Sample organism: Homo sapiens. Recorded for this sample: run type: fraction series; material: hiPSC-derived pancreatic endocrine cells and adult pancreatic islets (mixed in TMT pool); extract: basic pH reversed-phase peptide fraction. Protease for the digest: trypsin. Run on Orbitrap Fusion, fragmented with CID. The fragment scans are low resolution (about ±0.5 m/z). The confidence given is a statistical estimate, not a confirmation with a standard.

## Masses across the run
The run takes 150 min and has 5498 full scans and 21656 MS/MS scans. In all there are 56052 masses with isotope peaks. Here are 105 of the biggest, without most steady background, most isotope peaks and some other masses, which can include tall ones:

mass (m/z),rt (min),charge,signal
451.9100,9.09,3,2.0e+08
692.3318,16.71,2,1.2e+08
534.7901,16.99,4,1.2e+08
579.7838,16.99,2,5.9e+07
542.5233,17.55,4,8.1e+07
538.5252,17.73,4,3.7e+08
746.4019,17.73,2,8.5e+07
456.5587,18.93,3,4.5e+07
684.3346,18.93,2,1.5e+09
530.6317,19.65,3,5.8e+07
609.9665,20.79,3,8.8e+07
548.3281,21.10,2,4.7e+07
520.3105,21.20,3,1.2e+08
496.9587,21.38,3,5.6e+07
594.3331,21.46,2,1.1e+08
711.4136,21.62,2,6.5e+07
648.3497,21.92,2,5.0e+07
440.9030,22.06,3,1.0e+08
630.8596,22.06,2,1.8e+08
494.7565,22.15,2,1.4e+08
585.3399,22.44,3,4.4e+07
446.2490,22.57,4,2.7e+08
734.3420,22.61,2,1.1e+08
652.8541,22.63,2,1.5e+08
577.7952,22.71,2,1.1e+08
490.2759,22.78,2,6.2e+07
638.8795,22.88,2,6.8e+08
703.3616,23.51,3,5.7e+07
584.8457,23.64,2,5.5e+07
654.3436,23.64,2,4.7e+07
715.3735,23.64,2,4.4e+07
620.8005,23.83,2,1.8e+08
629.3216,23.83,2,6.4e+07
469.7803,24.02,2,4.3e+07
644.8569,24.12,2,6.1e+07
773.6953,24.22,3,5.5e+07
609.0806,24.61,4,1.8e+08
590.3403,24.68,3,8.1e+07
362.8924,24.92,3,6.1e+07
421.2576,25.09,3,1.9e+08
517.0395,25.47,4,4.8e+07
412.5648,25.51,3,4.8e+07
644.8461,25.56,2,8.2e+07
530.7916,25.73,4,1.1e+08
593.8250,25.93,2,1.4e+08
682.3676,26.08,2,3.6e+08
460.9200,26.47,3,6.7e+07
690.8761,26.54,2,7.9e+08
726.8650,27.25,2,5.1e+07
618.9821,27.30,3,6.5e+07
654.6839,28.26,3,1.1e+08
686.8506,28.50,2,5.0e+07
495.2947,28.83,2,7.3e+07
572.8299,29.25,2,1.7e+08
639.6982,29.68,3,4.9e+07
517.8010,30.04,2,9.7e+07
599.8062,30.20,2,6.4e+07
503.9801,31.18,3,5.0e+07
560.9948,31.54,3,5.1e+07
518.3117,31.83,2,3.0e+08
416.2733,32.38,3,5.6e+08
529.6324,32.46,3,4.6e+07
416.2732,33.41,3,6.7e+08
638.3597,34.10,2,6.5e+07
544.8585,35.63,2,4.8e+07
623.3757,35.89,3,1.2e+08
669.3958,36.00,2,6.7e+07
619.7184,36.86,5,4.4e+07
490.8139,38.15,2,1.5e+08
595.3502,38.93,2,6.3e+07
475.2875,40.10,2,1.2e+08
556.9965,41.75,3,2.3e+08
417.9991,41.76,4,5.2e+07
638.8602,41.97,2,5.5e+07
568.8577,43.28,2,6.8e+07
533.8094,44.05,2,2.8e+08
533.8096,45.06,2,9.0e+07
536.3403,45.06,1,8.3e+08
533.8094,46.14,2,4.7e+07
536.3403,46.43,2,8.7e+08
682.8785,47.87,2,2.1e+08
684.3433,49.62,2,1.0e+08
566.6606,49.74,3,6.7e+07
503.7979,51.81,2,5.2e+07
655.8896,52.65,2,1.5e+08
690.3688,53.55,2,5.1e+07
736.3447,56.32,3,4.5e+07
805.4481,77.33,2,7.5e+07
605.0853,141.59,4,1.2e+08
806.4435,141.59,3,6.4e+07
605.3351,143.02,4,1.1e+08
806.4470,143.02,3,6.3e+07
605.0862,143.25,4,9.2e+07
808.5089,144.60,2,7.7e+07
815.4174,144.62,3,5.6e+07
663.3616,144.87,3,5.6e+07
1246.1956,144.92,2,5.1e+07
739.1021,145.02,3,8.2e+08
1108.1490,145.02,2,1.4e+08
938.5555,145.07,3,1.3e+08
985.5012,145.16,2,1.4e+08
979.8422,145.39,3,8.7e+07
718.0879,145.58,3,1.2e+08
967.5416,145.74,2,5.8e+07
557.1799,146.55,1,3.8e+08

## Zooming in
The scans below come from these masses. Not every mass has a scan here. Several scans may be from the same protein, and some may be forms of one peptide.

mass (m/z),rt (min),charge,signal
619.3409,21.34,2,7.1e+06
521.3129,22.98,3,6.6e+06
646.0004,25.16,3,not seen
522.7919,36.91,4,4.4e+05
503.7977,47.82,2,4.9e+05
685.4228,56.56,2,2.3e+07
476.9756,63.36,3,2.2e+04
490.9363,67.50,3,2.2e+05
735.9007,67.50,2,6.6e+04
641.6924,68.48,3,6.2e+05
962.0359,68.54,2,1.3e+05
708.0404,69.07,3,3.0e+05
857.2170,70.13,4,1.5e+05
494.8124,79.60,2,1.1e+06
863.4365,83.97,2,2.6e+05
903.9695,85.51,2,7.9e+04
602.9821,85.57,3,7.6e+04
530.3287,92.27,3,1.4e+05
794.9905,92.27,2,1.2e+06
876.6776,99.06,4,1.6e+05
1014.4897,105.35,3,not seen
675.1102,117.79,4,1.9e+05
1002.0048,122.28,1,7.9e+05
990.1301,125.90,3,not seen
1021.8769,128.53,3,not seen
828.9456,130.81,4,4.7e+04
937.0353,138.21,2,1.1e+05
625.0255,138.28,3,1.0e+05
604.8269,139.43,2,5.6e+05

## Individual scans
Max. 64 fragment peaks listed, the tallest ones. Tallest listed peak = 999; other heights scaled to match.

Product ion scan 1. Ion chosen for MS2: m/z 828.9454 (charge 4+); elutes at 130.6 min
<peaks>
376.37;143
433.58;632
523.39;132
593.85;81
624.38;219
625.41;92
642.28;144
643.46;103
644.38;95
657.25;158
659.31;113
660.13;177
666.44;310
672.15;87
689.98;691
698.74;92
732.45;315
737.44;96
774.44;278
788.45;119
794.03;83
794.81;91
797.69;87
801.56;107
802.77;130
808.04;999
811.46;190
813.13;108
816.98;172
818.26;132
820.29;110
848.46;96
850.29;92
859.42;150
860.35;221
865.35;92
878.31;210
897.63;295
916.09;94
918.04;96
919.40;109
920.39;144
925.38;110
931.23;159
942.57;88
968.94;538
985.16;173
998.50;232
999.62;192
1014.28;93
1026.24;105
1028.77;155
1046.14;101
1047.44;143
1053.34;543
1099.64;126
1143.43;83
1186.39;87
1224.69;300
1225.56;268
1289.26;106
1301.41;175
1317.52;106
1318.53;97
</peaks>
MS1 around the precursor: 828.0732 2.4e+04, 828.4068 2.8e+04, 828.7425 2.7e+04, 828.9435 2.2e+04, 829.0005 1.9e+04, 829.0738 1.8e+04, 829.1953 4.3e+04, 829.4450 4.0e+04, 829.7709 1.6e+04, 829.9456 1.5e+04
Rank 1: (tmt)-RPPGLDYSFDTC(cam)K(tmt)PPEEQLTFK(tmt), very strong, 99%
Peak annotations: 376.37 y1 | 433.58 b6²⁺ or y5²⁺ | 523.39 y2 | 624.38 y3 | 625.41 y3 isotope | 666.44 b13³⁺ | 732.45 b5-H2O | 737.44 y4 | 816.98 y16³⁺ or b17³⁺ | 820.29 b12²⁺ | 848.46 b6-NH3 or y5-NH3 | 865.35 y5 or b6 | 918.04 y11²⁺ | 968.94 y12²⁺ | 998.50 b13²⁺ | 1026.24 y13²⁺ | 1047.44 b14²⁺ | 1099.64 y14²⁺ | 1143.43 y15²⁺ | 1224.69 y16²⁺ or b17²⁺

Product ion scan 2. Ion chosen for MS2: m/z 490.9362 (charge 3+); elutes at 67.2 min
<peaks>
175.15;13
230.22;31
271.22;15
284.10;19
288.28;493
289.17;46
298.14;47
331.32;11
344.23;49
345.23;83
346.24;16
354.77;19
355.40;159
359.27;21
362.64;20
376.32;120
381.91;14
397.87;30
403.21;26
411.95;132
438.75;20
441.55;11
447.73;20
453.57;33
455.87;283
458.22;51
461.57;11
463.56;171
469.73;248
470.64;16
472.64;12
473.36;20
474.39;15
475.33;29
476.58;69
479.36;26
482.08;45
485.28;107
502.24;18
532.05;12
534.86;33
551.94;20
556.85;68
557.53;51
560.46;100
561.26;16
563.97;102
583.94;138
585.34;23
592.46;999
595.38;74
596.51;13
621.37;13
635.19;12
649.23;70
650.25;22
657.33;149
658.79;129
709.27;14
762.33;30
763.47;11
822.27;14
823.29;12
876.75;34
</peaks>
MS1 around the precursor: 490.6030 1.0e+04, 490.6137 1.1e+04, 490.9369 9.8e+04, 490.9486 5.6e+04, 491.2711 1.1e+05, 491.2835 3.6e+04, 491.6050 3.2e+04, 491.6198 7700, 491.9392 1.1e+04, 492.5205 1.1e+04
Rank 1: (tmt)-DLHNLM(ox)VDLR, very strong, 99%
Peak annotations: 288.28 y2 | 345.23 b1 | 355.40 b4²⁺ | 376.32 y9³⁺ | 403.21 y3 | 411.95 b5²⁺ | 458.22 b2 | 534.86 b7²⁺ | 563.97 y9²⁺ | 592.46 b8²⁺ | 595.38 b3 | 596.51 b3 isotope | 762.33 y6 | 763.47 y6 isotope

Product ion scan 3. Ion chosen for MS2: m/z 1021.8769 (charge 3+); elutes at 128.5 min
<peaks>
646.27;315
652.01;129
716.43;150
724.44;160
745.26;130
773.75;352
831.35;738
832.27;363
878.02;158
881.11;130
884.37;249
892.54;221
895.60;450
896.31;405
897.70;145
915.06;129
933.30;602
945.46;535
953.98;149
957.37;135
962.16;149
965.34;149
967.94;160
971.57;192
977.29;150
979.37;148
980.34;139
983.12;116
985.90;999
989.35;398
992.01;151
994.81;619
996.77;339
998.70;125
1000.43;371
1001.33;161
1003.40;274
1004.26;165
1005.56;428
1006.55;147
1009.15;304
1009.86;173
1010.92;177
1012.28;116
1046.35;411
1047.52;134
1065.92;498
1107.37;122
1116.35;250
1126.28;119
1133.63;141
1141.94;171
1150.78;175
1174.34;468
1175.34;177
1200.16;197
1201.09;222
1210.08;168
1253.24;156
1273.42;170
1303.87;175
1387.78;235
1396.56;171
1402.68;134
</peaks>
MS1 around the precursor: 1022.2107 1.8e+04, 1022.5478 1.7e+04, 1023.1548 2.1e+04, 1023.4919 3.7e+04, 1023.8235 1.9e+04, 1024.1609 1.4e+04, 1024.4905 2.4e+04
Rank 1: (tmt)-RGAPLPAPALEEDDEVQITSVSTSVPR, very strong, 99%
Peak annotations: 646.27 y6 | 652.01 b11²⁺ | 716.43 b12²⁺ | 724.44 b5 | 745.26 y7 | 773.75 b13²⁺ | 831.35 b14²⁺ | 881.11 y16²⁺ | 892.54 b7 | 895.60 b15²⁺ | 933.30 y9 | 945.46 b16²⁺ | 989.35 b8 | 1009.15 b17²⁺ | 1046.35 y10 | 1047.52 y10 isotope | 1065.92 b18²⁺ | 1116.35 b19²⁺ | 1174.34 y11 | 1175.34 y11 isotope | 1253.24 b22²⁺ | 1273.42 y12 | 1303.87 b23²⁺ | 1396.56 b25²⁺ | 1402.68 y13

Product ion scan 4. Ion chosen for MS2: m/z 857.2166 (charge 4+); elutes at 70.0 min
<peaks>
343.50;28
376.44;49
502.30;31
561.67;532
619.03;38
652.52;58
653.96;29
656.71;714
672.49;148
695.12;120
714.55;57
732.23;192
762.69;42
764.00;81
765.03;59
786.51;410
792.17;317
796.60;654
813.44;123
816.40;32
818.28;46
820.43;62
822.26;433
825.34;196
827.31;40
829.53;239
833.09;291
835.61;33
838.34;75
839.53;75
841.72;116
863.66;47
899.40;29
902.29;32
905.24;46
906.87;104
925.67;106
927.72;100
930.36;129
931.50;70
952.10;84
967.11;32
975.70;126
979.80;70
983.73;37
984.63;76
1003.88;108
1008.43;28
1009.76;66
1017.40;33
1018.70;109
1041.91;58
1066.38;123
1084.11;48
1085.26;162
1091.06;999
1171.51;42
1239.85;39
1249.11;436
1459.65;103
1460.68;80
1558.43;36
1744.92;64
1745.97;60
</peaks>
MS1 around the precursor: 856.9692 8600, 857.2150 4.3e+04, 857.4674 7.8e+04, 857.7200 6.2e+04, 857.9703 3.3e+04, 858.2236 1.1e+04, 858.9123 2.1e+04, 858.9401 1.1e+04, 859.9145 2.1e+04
Rank 1: (ac)-SDQEAK(tmt)PSTEDLGDK(tmt)K(tmt)EGEYIK(tmt), very strong, 99%
Peak annotations: 376.44 y1 | 502.30 b4 | 652.52 y3 | 656.71 y11³⁺ | 695.12 y12³⁺ | 786.51 b12²⁺ | 820.43 y5-H2O | 833.09 y16³⁺ | 838.34 y5 | 841.72 y8²⁺ | 925.67 b19³⁺ | 927.72 y10²⁺ | 930.36 b6 | 931.50 b6 isotope | 952.10 y17³⁺ | 1018.70 y19³⁺ | 1041.91 y12²⁺ | 1239.85 y16-H2O²⁺ | 1249.11 y16²⁺ | 1459.65 b11 | 1460.68 b11 isotope | 1744.92 b14 | 1745.97 b14 isotope

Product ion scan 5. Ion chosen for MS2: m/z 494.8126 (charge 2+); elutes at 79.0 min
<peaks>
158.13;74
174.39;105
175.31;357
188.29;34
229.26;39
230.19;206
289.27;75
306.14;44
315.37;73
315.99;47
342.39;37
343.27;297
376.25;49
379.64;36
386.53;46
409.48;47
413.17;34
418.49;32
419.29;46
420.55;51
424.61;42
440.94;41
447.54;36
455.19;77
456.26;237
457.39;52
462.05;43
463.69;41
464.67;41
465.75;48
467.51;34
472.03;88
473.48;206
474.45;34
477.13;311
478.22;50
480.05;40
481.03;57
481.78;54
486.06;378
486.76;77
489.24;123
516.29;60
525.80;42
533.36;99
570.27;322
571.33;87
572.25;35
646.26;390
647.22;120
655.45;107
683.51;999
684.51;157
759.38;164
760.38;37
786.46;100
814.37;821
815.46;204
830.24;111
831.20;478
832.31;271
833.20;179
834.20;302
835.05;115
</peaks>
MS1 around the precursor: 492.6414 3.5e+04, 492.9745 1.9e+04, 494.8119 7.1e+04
Rank 1: unknown

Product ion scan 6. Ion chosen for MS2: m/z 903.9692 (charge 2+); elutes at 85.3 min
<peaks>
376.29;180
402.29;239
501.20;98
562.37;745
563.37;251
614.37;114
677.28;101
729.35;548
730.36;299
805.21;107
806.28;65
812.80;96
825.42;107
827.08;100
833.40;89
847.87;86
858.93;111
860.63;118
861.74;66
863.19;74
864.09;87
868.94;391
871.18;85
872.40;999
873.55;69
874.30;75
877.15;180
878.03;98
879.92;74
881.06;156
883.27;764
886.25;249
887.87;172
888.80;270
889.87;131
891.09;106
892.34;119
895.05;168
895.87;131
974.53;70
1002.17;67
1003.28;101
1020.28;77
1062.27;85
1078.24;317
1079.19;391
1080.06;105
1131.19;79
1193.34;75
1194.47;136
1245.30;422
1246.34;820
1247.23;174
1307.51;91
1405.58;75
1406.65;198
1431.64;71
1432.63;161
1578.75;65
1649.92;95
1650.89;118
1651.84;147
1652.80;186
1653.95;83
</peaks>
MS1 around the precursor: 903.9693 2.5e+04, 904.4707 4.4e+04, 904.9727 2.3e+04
Rank 1: (tmt)-GDVLDC(cam)LQDGEK(tmt), very strong, 99%
Peak annotations: 376.29 y1 | 402.29 b2 | 501.20 b3 | 562.37 y3 | 563.37 y3 isotope | 614.37 b4 | 677.28 y4 | 729.35 b5 | 730.36 b5 isotope | 805.21 y5 | 806.28 y5 isotope | 895.05 precursor-H2O²⁺ | 974.53 a7 | 1078.24 y7 | 1193.34 y8 | 1245.30 b9 | 1405.58 y10 | 1431.64 b11

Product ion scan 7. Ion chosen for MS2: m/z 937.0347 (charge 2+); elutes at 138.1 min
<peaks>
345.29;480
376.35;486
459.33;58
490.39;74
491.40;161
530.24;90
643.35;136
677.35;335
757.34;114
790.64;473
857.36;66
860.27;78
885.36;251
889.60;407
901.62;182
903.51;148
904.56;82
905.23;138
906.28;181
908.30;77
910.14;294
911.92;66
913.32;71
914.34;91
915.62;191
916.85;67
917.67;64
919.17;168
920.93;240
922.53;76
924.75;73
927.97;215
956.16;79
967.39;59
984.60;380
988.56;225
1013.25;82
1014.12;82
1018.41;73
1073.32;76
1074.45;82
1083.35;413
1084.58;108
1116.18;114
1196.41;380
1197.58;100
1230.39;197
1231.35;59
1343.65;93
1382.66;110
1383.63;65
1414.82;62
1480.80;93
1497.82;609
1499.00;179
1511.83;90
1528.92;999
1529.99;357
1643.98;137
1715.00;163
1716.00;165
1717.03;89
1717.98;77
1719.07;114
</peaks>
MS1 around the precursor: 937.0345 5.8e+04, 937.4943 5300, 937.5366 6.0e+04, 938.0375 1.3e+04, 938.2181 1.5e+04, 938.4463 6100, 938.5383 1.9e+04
Rank 1: (tmt)-N(deam)NALNQVVLWDK(tmt), strong, 90% or (tmt)-NN(deam)ALNQVVLWDK(tmt), very weak, 10%
Same sequence; the site is what is uncertain.
Peak annotations (top candidate): 345.29 b1 | 376.35 y1 | 459.33 b2 | 491.40 y2 | 530.24 b3 | 643.35 b4 | 677.35 y3 | 757.34 b5 | 790.64 y4 | 857.36 a6 | 885.36 b6 | 889.60 y5 | 927.97 precursor-H2O²⁺ | 967.39 b7-NH3 | 984.60 b7 | 988.56 y6 | 1083.35 b8 | 1343.65 y9 | 1382.66 b10 | 1383.63 b10 isotope | 1414.82 y10 | 1480.80 b11-NH3 | 1497.82 b11 | 1499.00 b11 isotope | 1511.83 y11-NH3 | 1528.92 y11 | 1529.99 y11 isotope

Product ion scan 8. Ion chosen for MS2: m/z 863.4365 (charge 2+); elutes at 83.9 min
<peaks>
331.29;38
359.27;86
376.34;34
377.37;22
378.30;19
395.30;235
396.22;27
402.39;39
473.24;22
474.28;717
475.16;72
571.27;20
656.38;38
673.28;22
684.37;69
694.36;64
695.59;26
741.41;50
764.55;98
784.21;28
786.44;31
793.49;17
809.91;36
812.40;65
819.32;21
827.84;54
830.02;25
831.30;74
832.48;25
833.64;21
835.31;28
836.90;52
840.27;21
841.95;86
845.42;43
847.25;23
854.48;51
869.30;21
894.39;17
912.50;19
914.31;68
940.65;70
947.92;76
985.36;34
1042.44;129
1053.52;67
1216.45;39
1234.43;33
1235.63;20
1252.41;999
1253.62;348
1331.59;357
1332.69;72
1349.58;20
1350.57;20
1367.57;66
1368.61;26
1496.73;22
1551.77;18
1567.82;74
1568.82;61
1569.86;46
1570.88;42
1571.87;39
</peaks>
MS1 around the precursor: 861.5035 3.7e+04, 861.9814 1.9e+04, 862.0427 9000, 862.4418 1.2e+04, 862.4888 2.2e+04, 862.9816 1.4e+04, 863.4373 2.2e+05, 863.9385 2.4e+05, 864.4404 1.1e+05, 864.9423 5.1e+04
Rank 1: (tmt)-EDPIGAGALYDYGR, very strong, 99%
Peak annotations: 331.29 a1 | 359.27 b1 | 395.30 y3 | 396.22 y3 isotope | 474.28 b2 | 475.16 b2 isotope | 571.27 b3 | 656.38 a4 | 673.28 y5 | 684.37 b4 | 741.41 b5 | 786.44 y6 | 812.40 b6 | 840.27 y7-NH3 | 854.48 precursor-H2O²⁺ | 869.30 b7 | 914.31 y8 | 940.65 b8 | 985.36 y9 | 1042.44 y10 | 1053.52 b9 | 1216.45 b10 | 1234.43 y12-H2O | 1252.41 y12 | 1331.59 b11 | 1332.69 b11 isotope | 1349.58 y13-H2O | 1367.57 y13 | 1368.61 y13 isotope | 1551.77 b13

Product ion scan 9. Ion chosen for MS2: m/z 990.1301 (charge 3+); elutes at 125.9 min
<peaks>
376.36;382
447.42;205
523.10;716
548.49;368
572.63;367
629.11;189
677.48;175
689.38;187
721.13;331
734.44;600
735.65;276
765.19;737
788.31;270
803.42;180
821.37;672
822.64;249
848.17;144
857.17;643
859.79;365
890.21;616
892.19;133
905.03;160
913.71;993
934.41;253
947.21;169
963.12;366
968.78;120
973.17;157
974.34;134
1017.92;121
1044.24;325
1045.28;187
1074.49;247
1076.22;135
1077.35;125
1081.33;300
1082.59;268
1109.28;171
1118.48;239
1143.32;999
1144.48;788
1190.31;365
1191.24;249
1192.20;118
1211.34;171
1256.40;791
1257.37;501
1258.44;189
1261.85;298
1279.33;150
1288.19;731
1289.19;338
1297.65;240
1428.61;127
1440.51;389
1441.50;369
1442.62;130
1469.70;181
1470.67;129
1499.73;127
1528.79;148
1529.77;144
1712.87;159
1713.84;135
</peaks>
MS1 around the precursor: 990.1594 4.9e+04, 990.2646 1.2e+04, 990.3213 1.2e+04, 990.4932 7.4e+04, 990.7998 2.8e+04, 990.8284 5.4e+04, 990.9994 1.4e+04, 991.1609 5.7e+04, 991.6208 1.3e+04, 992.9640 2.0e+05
Rank 1: (tmt)-TVNC(cam)VSWNPQIPSM(ox)MASASDDGTVR, weak, 55% or (tmt)-TVNC(cam)VSWNPQIPSMM(ox)ASASDDGTVR, very weak, 35%
Same sequence; the site is what is uncertain.
Peak annotations (top candidate): 629.11 y12²⁺ | 721.13 y14²⁺ | 803.42 b5 | 857.17 b13²⁺ | 890.21 b6 or y17²⁺ | 947.21 y18²⁺ | 1076.22 b7 | 1109.28 y11 | 1190.31 b8 | 1191.24 b8 isotope | 1211.34 b20²⁺ | 1256.40 y12 | 1257.37 y12 isotope | 1297.65 b22²⁺ | 1440.51 y14 | 1441.50 y14 isotope | 1528.79 b11 | 1529.77 b11 isotope | 1712.87 b13 | 1713.84 b13 isotope

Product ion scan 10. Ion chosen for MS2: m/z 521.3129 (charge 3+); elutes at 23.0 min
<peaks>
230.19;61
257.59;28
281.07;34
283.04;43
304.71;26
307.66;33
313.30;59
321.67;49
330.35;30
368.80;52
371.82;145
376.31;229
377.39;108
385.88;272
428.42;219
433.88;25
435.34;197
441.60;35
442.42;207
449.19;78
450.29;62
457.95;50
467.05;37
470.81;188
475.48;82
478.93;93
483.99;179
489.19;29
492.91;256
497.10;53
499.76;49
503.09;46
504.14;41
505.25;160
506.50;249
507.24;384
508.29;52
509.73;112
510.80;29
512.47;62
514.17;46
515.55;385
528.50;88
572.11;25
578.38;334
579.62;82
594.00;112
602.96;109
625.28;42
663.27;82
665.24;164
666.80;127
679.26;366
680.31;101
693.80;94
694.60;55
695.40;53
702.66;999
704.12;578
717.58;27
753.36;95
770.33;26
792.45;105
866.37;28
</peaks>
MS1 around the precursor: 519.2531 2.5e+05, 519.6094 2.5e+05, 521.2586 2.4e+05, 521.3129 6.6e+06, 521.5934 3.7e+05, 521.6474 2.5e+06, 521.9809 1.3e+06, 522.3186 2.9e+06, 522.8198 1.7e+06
Rank 1: (tmt)-RQQQLTAMK(tmt), very strong, 99%
Peak annotations: 376.31 y1 | 385.88 b4²⁺ | 442.42 b5²⁺ | 492.91 b6²⁺ | 507.24 y2 | 508.29 y2 isotope | 514.17 b2 | 515.55 precursor-H2O³⁺ | 528.50 b7²⁺ | 578.38 y3 | 594.00 b8²⁺ | 625.28 b3-NH3 | 679.26 y4 | 680.31 y4 isotope | 770.33 b4 | 792.45 y5

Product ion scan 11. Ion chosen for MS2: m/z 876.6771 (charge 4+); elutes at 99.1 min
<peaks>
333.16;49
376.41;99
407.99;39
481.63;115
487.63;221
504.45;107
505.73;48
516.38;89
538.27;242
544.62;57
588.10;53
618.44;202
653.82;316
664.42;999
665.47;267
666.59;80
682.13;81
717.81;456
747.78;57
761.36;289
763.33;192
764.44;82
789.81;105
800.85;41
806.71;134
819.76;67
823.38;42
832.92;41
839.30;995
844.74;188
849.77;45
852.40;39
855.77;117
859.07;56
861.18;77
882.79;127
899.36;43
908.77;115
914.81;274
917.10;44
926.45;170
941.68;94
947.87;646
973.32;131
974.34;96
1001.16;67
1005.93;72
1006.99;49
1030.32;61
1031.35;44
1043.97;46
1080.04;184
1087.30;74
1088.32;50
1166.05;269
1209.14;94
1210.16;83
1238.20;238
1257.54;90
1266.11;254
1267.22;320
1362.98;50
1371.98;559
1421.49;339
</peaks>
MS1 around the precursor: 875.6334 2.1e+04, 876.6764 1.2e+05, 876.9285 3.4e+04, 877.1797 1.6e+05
Rank 1: (tmt)-RITDVM(ox)IC(cam)AGASGVSSC(cam)M(ox)GDSGGPLVC(cam)QK(tmt), very strong, 99%
Peak annotations: 376.41 y1 | 481.63 b6²⁺ | 504.45 y2 | 538.27 b7²⁺ | 653.82 b9²⁺ | 664.42 y3 | 665.47 y3 isotope | 682.13 b10²⁺ | 717.81 b11²⁺ | 761.36 b12²⁺ | 763.33 y4 | 764.44 y4 isotope | 789.81 b13²⁺ | 839.30 b14²⁺ | 882.79 b15²⁺ | 914.81 y15²⁺ | 917.10 b16-H2O²⁺ | 926.45 b16²⁺ | 973.32 y6 | 974.34 y6 isotope | 1005.93 b17²⁺ | 1030.32 y7 | 1031.35 y7 isotope | 1209.14 b21²⁺ | 1257.54 b23-NH3²⁺ or b23-H2O²⁺ | 1266.11 b23²⁺

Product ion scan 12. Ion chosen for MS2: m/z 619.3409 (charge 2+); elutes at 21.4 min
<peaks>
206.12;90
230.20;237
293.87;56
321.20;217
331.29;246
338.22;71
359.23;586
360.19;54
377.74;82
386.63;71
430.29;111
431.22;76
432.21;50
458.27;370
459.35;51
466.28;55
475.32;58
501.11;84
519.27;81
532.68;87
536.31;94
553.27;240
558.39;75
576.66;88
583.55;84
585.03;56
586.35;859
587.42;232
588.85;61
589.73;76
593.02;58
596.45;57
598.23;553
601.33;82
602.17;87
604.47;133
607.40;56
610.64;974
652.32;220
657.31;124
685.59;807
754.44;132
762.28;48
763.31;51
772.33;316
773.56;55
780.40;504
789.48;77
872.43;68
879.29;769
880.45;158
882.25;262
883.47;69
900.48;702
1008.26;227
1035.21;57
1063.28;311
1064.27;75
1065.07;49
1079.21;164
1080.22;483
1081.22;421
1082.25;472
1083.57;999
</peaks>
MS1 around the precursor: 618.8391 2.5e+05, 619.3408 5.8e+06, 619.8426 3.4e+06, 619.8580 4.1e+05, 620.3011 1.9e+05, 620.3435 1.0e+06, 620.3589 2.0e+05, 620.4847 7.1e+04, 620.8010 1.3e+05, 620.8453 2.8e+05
Rank 1: (tmt)-EVQVSQYR, very strong, 99%
Peak annotations: 321.20 y2-NH3 | 331.29 a1 | 338.22 y2 | 359.23 b1 | 360.19 b1 isotope | 430.29 a2 | 458.27 b2 | 459.35 b2 isotope | 466.28 y3 | 536.31 y4-NH3 | 553.27 y4 | 558.39 a3 | 586.35 b3 | 587.42 b3 isotope | 610.64 precursor-H2O²⁺ | 652.32 y5 | 754.44 b5-H2O | 763.31 y6-NH3 | 772.33 b5 | 780.40 y6 | 872.43 a6 | 879.29 y7 | 880.45 y7 isotope | 900.48 b6

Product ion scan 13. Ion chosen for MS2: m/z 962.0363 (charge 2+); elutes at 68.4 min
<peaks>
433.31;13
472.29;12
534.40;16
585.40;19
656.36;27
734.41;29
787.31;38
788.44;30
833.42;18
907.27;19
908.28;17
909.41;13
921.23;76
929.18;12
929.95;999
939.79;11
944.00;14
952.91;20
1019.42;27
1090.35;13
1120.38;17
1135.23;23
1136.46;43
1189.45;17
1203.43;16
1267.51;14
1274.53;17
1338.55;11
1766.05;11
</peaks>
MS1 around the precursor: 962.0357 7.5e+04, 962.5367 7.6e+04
Rank 1: (tmt)-QNLAM(ox)TGEVSLTGK(tmt), strong, 90%
Peak annotations: 433.31 y2 | 656.36 b4 | 734.41 y5 | 833.42 y6 | 1019.42 y8

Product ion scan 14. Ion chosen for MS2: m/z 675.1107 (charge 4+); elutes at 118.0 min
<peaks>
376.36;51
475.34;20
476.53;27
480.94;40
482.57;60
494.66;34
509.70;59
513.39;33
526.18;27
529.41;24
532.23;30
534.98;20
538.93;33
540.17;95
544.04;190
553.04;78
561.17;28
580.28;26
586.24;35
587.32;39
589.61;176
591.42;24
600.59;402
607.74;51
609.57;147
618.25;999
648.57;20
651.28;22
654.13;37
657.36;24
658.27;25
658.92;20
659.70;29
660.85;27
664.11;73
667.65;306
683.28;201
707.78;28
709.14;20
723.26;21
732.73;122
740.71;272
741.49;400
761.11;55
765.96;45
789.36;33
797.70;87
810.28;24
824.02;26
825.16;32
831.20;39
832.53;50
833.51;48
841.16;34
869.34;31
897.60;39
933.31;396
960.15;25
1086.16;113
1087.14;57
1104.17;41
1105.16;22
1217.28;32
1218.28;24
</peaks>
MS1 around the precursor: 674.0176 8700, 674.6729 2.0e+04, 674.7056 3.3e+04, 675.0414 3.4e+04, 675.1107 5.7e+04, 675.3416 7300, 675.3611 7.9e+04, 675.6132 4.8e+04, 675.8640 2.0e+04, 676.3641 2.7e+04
Rank 1: (tmt)-EVEDEEGSLFVGVDTIHVHK(tmt), very strong, 99%
Peak annotations: 376.36 y1 | 513.39 y2 | 540.17 y7²⁺ | 587.32 b3 | 589.61 y8²⁺ | 609.57 b9²⁺ | 618.25 y9²⁺ | 667.65 y10²⁺ | 683.28 b10²⁺ | 732.73 b11²⁺ or y11-NH3²⁺ | 740.71 y11²⁺ | 797.70 y12²⁺ | 841.16 y13²⁺

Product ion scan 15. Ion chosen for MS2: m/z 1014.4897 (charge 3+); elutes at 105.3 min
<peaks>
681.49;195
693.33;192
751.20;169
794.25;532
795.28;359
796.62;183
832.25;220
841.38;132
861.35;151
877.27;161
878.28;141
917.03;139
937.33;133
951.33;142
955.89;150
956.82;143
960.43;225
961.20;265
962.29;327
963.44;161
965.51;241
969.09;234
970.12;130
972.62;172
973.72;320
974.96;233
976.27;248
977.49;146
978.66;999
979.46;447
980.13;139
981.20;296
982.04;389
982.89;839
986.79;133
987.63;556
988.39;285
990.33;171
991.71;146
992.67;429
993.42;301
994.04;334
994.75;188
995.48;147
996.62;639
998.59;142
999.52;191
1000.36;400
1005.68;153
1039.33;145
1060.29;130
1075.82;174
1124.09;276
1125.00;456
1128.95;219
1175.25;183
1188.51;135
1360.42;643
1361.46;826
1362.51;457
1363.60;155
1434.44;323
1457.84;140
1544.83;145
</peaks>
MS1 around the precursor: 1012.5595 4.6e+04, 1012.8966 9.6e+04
Rank 1: unknown

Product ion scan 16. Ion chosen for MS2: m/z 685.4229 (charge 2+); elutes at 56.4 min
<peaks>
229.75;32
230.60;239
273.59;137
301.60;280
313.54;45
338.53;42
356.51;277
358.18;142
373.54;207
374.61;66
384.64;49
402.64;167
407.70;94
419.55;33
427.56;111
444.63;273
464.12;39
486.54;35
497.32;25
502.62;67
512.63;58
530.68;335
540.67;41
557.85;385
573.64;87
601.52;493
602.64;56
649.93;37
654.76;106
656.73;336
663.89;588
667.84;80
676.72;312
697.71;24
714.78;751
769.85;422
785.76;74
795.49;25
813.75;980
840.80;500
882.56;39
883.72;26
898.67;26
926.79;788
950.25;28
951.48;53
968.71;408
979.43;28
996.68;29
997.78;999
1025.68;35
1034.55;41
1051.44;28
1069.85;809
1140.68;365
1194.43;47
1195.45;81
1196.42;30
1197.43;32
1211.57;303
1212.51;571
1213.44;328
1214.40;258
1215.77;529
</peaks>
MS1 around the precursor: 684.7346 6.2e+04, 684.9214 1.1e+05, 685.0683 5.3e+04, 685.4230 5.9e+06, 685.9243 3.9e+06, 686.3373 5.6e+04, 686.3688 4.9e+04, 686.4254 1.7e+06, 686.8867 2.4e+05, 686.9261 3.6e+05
Rank 1: (tmt)-ATQALVLAPTR, very strong, 99%
Peak annotations: 273.59 a1 | 301.60 b1 | 356.51 y3-NH3 | 373.54 y3 | 384.64 b2-H2O | 402.64 b2 | 427.56 y4-NH3 | 444.63 y4 | 502.62 a3 | 512.63 b3-H2O | 530.68 b3 | 540.67 y5-NH3 | 573.64 a4 | 601.52 b4 | 602.64 b4 isotope | 656.73 y6 | 676.72 precursor-H2O²⁺ | 697.71 b5-NH3 | 714.78 b5 | 769.85 y7 | 785.76 a6 | 813.75 b6 | 840.80 y8 | 926.79 b7 | 968.71 y9 | 997.78 b8 | 1069.85 y10

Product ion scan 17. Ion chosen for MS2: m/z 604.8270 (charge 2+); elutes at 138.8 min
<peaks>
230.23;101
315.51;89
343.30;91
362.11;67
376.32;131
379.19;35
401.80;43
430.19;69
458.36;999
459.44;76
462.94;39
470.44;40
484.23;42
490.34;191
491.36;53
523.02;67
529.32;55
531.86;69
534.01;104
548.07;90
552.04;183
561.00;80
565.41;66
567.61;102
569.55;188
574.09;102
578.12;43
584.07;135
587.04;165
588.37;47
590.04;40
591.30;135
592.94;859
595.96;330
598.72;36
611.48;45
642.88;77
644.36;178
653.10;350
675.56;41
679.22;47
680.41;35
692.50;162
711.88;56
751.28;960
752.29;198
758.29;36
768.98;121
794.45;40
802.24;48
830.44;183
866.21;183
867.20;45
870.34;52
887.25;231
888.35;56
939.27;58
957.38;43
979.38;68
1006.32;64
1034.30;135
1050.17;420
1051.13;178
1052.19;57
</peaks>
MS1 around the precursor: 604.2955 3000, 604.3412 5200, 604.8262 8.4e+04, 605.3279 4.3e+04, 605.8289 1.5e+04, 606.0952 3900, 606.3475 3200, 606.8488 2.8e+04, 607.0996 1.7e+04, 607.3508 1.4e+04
Rank 1: (tmt)-IDWWGFR, very strong, 98%
Peak annotations: 343.30 b1 | 362.11 y3-NH3 | 376.32 y5²⁺ | 379.19 y3 | 430.19 a2 | 458.36 b2 | 459.44 b2 isotope | 565.41 y4 | 595.96 precursor-H2O²⁺ | 644.36 b3 | 751.28 y5 | 752.29 y5 isotope | 830.44 b4 | 866.21 y6 | 867.20 y6 isotope | 887.25 b5 | 888.35 b5 isotope | 1034.30 b6

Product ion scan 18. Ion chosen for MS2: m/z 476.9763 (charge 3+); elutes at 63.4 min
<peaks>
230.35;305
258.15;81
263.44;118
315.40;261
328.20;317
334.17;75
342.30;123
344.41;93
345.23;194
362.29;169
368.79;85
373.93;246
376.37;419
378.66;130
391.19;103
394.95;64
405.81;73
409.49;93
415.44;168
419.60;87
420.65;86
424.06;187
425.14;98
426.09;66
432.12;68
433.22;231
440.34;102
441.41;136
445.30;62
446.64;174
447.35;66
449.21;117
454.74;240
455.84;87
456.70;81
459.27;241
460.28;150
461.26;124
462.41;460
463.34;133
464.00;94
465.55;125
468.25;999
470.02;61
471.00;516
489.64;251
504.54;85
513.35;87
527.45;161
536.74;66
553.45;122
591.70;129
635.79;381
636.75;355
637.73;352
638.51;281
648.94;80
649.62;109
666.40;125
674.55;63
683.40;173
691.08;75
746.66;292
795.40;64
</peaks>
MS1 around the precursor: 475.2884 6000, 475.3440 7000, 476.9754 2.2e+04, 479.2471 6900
Rank 1: (tmt)-RAILPC(cam)IK(tmt), weak, 45% or (tmt)-RAIIPC(cam)IK(tmt), weak, 45%
These differ only by I and L, which have the same mass.
Peak annotations (top candidate): 342.30 b4²⁺ | 373.93 y4²⁺ | 376.37 y1 | 391.19 b5²⁺ | 471.00 b6²⁺ | 489.64 y2 | 527.45 b7²⁺ | 553.45 b3-NH3 | 649.62 y3 | 746.66 y4

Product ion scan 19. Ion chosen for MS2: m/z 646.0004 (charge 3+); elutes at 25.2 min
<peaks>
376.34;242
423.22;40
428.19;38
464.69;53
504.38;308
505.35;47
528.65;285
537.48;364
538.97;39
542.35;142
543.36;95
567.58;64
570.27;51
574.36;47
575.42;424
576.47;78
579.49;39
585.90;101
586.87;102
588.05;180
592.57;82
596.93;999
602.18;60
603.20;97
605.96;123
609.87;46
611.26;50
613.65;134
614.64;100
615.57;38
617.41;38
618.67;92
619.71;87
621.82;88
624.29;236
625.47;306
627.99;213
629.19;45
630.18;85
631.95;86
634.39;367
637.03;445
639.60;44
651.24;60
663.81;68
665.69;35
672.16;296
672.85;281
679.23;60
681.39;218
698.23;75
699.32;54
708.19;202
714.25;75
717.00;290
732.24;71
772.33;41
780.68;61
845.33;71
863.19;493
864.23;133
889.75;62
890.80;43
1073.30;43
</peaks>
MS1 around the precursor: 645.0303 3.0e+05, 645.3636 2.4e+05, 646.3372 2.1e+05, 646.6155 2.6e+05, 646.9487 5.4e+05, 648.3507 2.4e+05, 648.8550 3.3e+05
Rank 1: (tmt)-TDQASMPDNTAAQK(tmt), weak, 60%
Peak annotations: 376.34 y1 | 428.19 b2-H2O | 504.38 y2 | 505.35 y2 isotope | 537.48 y8²⁺ | 574.36 b3 | 575.42 y3 | 576.47 y3 isotope | 603.20 y9²⁺ | 637.03 b10-H2O²⁺ | 681.39 b11²⁺ | 717.00 b12²⁺

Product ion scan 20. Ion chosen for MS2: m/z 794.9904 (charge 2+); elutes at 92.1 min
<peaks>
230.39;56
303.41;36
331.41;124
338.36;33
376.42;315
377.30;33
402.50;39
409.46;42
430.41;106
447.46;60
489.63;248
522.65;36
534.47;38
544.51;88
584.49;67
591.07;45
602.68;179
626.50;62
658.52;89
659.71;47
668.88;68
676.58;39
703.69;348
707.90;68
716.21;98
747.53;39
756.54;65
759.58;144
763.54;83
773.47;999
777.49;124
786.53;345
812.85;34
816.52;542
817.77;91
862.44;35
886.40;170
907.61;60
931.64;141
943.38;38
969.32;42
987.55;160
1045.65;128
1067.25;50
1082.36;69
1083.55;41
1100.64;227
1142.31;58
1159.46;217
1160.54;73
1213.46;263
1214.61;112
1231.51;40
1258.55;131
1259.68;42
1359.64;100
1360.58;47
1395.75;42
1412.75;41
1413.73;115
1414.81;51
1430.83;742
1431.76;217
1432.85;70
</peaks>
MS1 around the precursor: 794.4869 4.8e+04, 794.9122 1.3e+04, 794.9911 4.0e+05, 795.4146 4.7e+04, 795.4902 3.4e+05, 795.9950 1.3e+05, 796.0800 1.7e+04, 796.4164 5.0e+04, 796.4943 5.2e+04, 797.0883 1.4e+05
Rank 1: (tmt)-TVNNDITLLK(tmt), very strong, 99%
Peak annotations: 303.41 a1 | 331.41 b1 | 376.42 y1 | 377.30 y1 isotope | 402.50 a2 | 430.41 b2 | 489.63 y2 | 544.51 b3 | 584.49 y3-H2O | 602.68 y3 | 658.52 b4 | 659.71 b4 isotope | 703.69 y4 | 756.54 b5-NH3 | 773.47 b5 | 816.52 y5 | 886.40 b6 | 931.64 y6 | 987.55 b7 | 1045.65 y7 | 1100.64 b8 | 1159.46 y8 | 1160.54 y8 isotope | 1258.55 y9 | 1259.68 y9 isotope

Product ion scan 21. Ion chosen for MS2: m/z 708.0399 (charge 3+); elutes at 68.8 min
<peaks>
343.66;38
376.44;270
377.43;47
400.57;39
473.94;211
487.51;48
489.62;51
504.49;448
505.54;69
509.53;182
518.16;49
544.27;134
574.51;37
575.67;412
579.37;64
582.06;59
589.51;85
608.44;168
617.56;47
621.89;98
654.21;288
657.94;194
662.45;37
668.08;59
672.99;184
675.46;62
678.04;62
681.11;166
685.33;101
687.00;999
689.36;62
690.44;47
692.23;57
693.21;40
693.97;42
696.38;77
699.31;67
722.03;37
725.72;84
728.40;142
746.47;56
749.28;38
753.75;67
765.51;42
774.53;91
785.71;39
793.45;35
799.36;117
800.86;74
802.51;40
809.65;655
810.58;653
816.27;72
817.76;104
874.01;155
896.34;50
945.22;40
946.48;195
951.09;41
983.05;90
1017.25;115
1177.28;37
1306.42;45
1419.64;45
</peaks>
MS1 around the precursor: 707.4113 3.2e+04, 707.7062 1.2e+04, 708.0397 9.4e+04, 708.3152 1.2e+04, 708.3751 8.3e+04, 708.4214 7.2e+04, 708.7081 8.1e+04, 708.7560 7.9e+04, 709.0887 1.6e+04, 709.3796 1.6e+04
Rank 1: (tmt)-GQELAAM(ox)AC(cam)ELQAQK(tmt), very strong, 99%
Peak annotations: 376.44 y1 | 377.43 y1 isotope | 473.94 b7²⁺ | 504.49 y2 | 505.54 y2 isotope | 509.53 b8²⁺ | 544.27 b3 | 575.67 y3 | 589.51 b9²⁺ | 662.45 y9²⁺ | 685.33 y4-H2O | 728.40 b5 | 765.51 b12-H2O²⁺ | 774.53 b12²⁺ | 799.36 b6 | 800.86 b13-H2O²⁺ | 809.65 b13²⁺ | 874.01 b14²⁺ | 946.48 b7 | 1419.64 b11

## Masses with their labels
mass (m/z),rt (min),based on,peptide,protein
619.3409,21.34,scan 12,(tmt)-EVQVSQYR,RCOR2
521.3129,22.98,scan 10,(tmt)-RQQQLTAMK(tmt),MYH9 (or a close relative)
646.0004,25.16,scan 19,(tmt)-TDQASMPDNTAAQK(tmt) (uncertain),"MYH9 (or a close relative), if the peptide is right"
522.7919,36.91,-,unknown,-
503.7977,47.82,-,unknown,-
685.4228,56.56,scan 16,(tmt)-ATQALVLAPTR,EIF4A1
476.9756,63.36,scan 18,(tmt)-RAILPC(cam)IK(tmt) (I or L uncertain),EIF4A1 (or a close relative)
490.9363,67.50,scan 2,(tmt)-DLHNLM(ox)VDLR,CCDC51
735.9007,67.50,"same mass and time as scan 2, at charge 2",(tmt)-DLHNLM(ox)VDLR,CCDC51
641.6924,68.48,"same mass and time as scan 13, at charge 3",(tmt)-QNLAM(ox)TGEVSLTGK(tmt),LONP1
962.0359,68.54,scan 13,(tmt)-QNLAM(ox)TGEVSLTGK(tmt),LONP1
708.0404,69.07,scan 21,(tmt)-GQELAAM(ox)AC(cam)ELQAQK(tmt),PPL
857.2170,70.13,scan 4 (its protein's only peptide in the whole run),(ac)-SDQEAK(tmt)PSTEDLGDK(tmt)K(tmt)EGEYIK(tmt),SUMO1 (rests on one peptide)
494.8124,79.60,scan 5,unknown,-
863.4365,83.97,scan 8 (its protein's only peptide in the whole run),(tmt)-EDPIGAGALYDYGR,MT-ND6 (rests on one peptide)
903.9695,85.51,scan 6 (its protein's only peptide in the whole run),(tmt)-GDVLDC(cam)LQDGEK(tmt),AFP (rests on one peptide)
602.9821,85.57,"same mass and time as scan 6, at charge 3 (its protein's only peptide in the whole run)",(tmt)-GDVLDC(cam)LQDGEK(tmt),AFP (rests on one peptide)
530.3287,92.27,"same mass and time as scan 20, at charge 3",(tmt)-TVNNDITLLK(tmt),CTRB2 (or a close relative)
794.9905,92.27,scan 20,(tmt)-TVNNDITLLK(tmt),CTRB2 (or a close relative)
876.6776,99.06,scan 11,(tmt)-RITDVM(ox)IC(cam)AGASGVSSC(cam)M(ox)GDSGGPLVC(cam)QK(tmt),CTRB2 (or a close relative)
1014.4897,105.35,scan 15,unknown,-
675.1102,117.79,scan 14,(tmt)-EVEDEEGSLFVGVDTIHVHK(tmt),CTRC
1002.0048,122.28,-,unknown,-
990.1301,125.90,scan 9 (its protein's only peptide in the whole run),(tmt)-TVNC(cam)VSWNPQIPSM(ox)MASASDDGTVR (site uncertain),WDR26 (rests on one peptide)
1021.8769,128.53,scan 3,(tmt)-RGAPLPAPALEEDDEVQITSVSTSVPR,RCOR2
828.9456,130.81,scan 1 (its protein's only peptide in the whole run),(tmt)-RPPGLDYSFDTC(cam)K(tmt)PPEEQLTFK(tmt),FGFR3 (rests on one peptide)
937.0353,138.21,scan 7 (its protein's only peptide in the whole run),(tmt)-N(deam)NALNQVVLWDK(tmt) (site uncertain),SPCS3 (rests on one peptide)
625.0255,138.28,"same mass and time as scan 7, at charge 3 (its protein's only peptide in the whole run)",(tmt)-N(deam)NALNQVVLWDK(tmt) (site uncertain),SPCS3 (rests on one peptide)
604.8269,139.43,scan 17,(tmt)-IDWWGFR,CTRC

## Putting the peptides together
- Scans 3 and 12: 2 peptides of REST corepressor 2 (RCOR2, Q8IZ40). These scans cover residues 242-249 and 405-431 of its 523 residues.
- Scans 11 and 20: 2 peptides of Chymotrypsinogen B2 (CTRB2, Q6GPI1). These scans cover residues 116-125 and 193-221 of its 263 residues. Each could also come from a close relative.
- Scans 14 and 17: 2 peptides of Chymotrypsin-C (CTRC, Q99895). These scans cover residues 92-111 and 189-195 of its 268 residues.
- Scans 16 and 18: 2 peptides of Eukaryotic initiation factor 4A-I (EIF4A1, P60842). These scans cover residues 61-68 and 100-110 of its 406 residues. 1 of the peptides could also come from a close relative.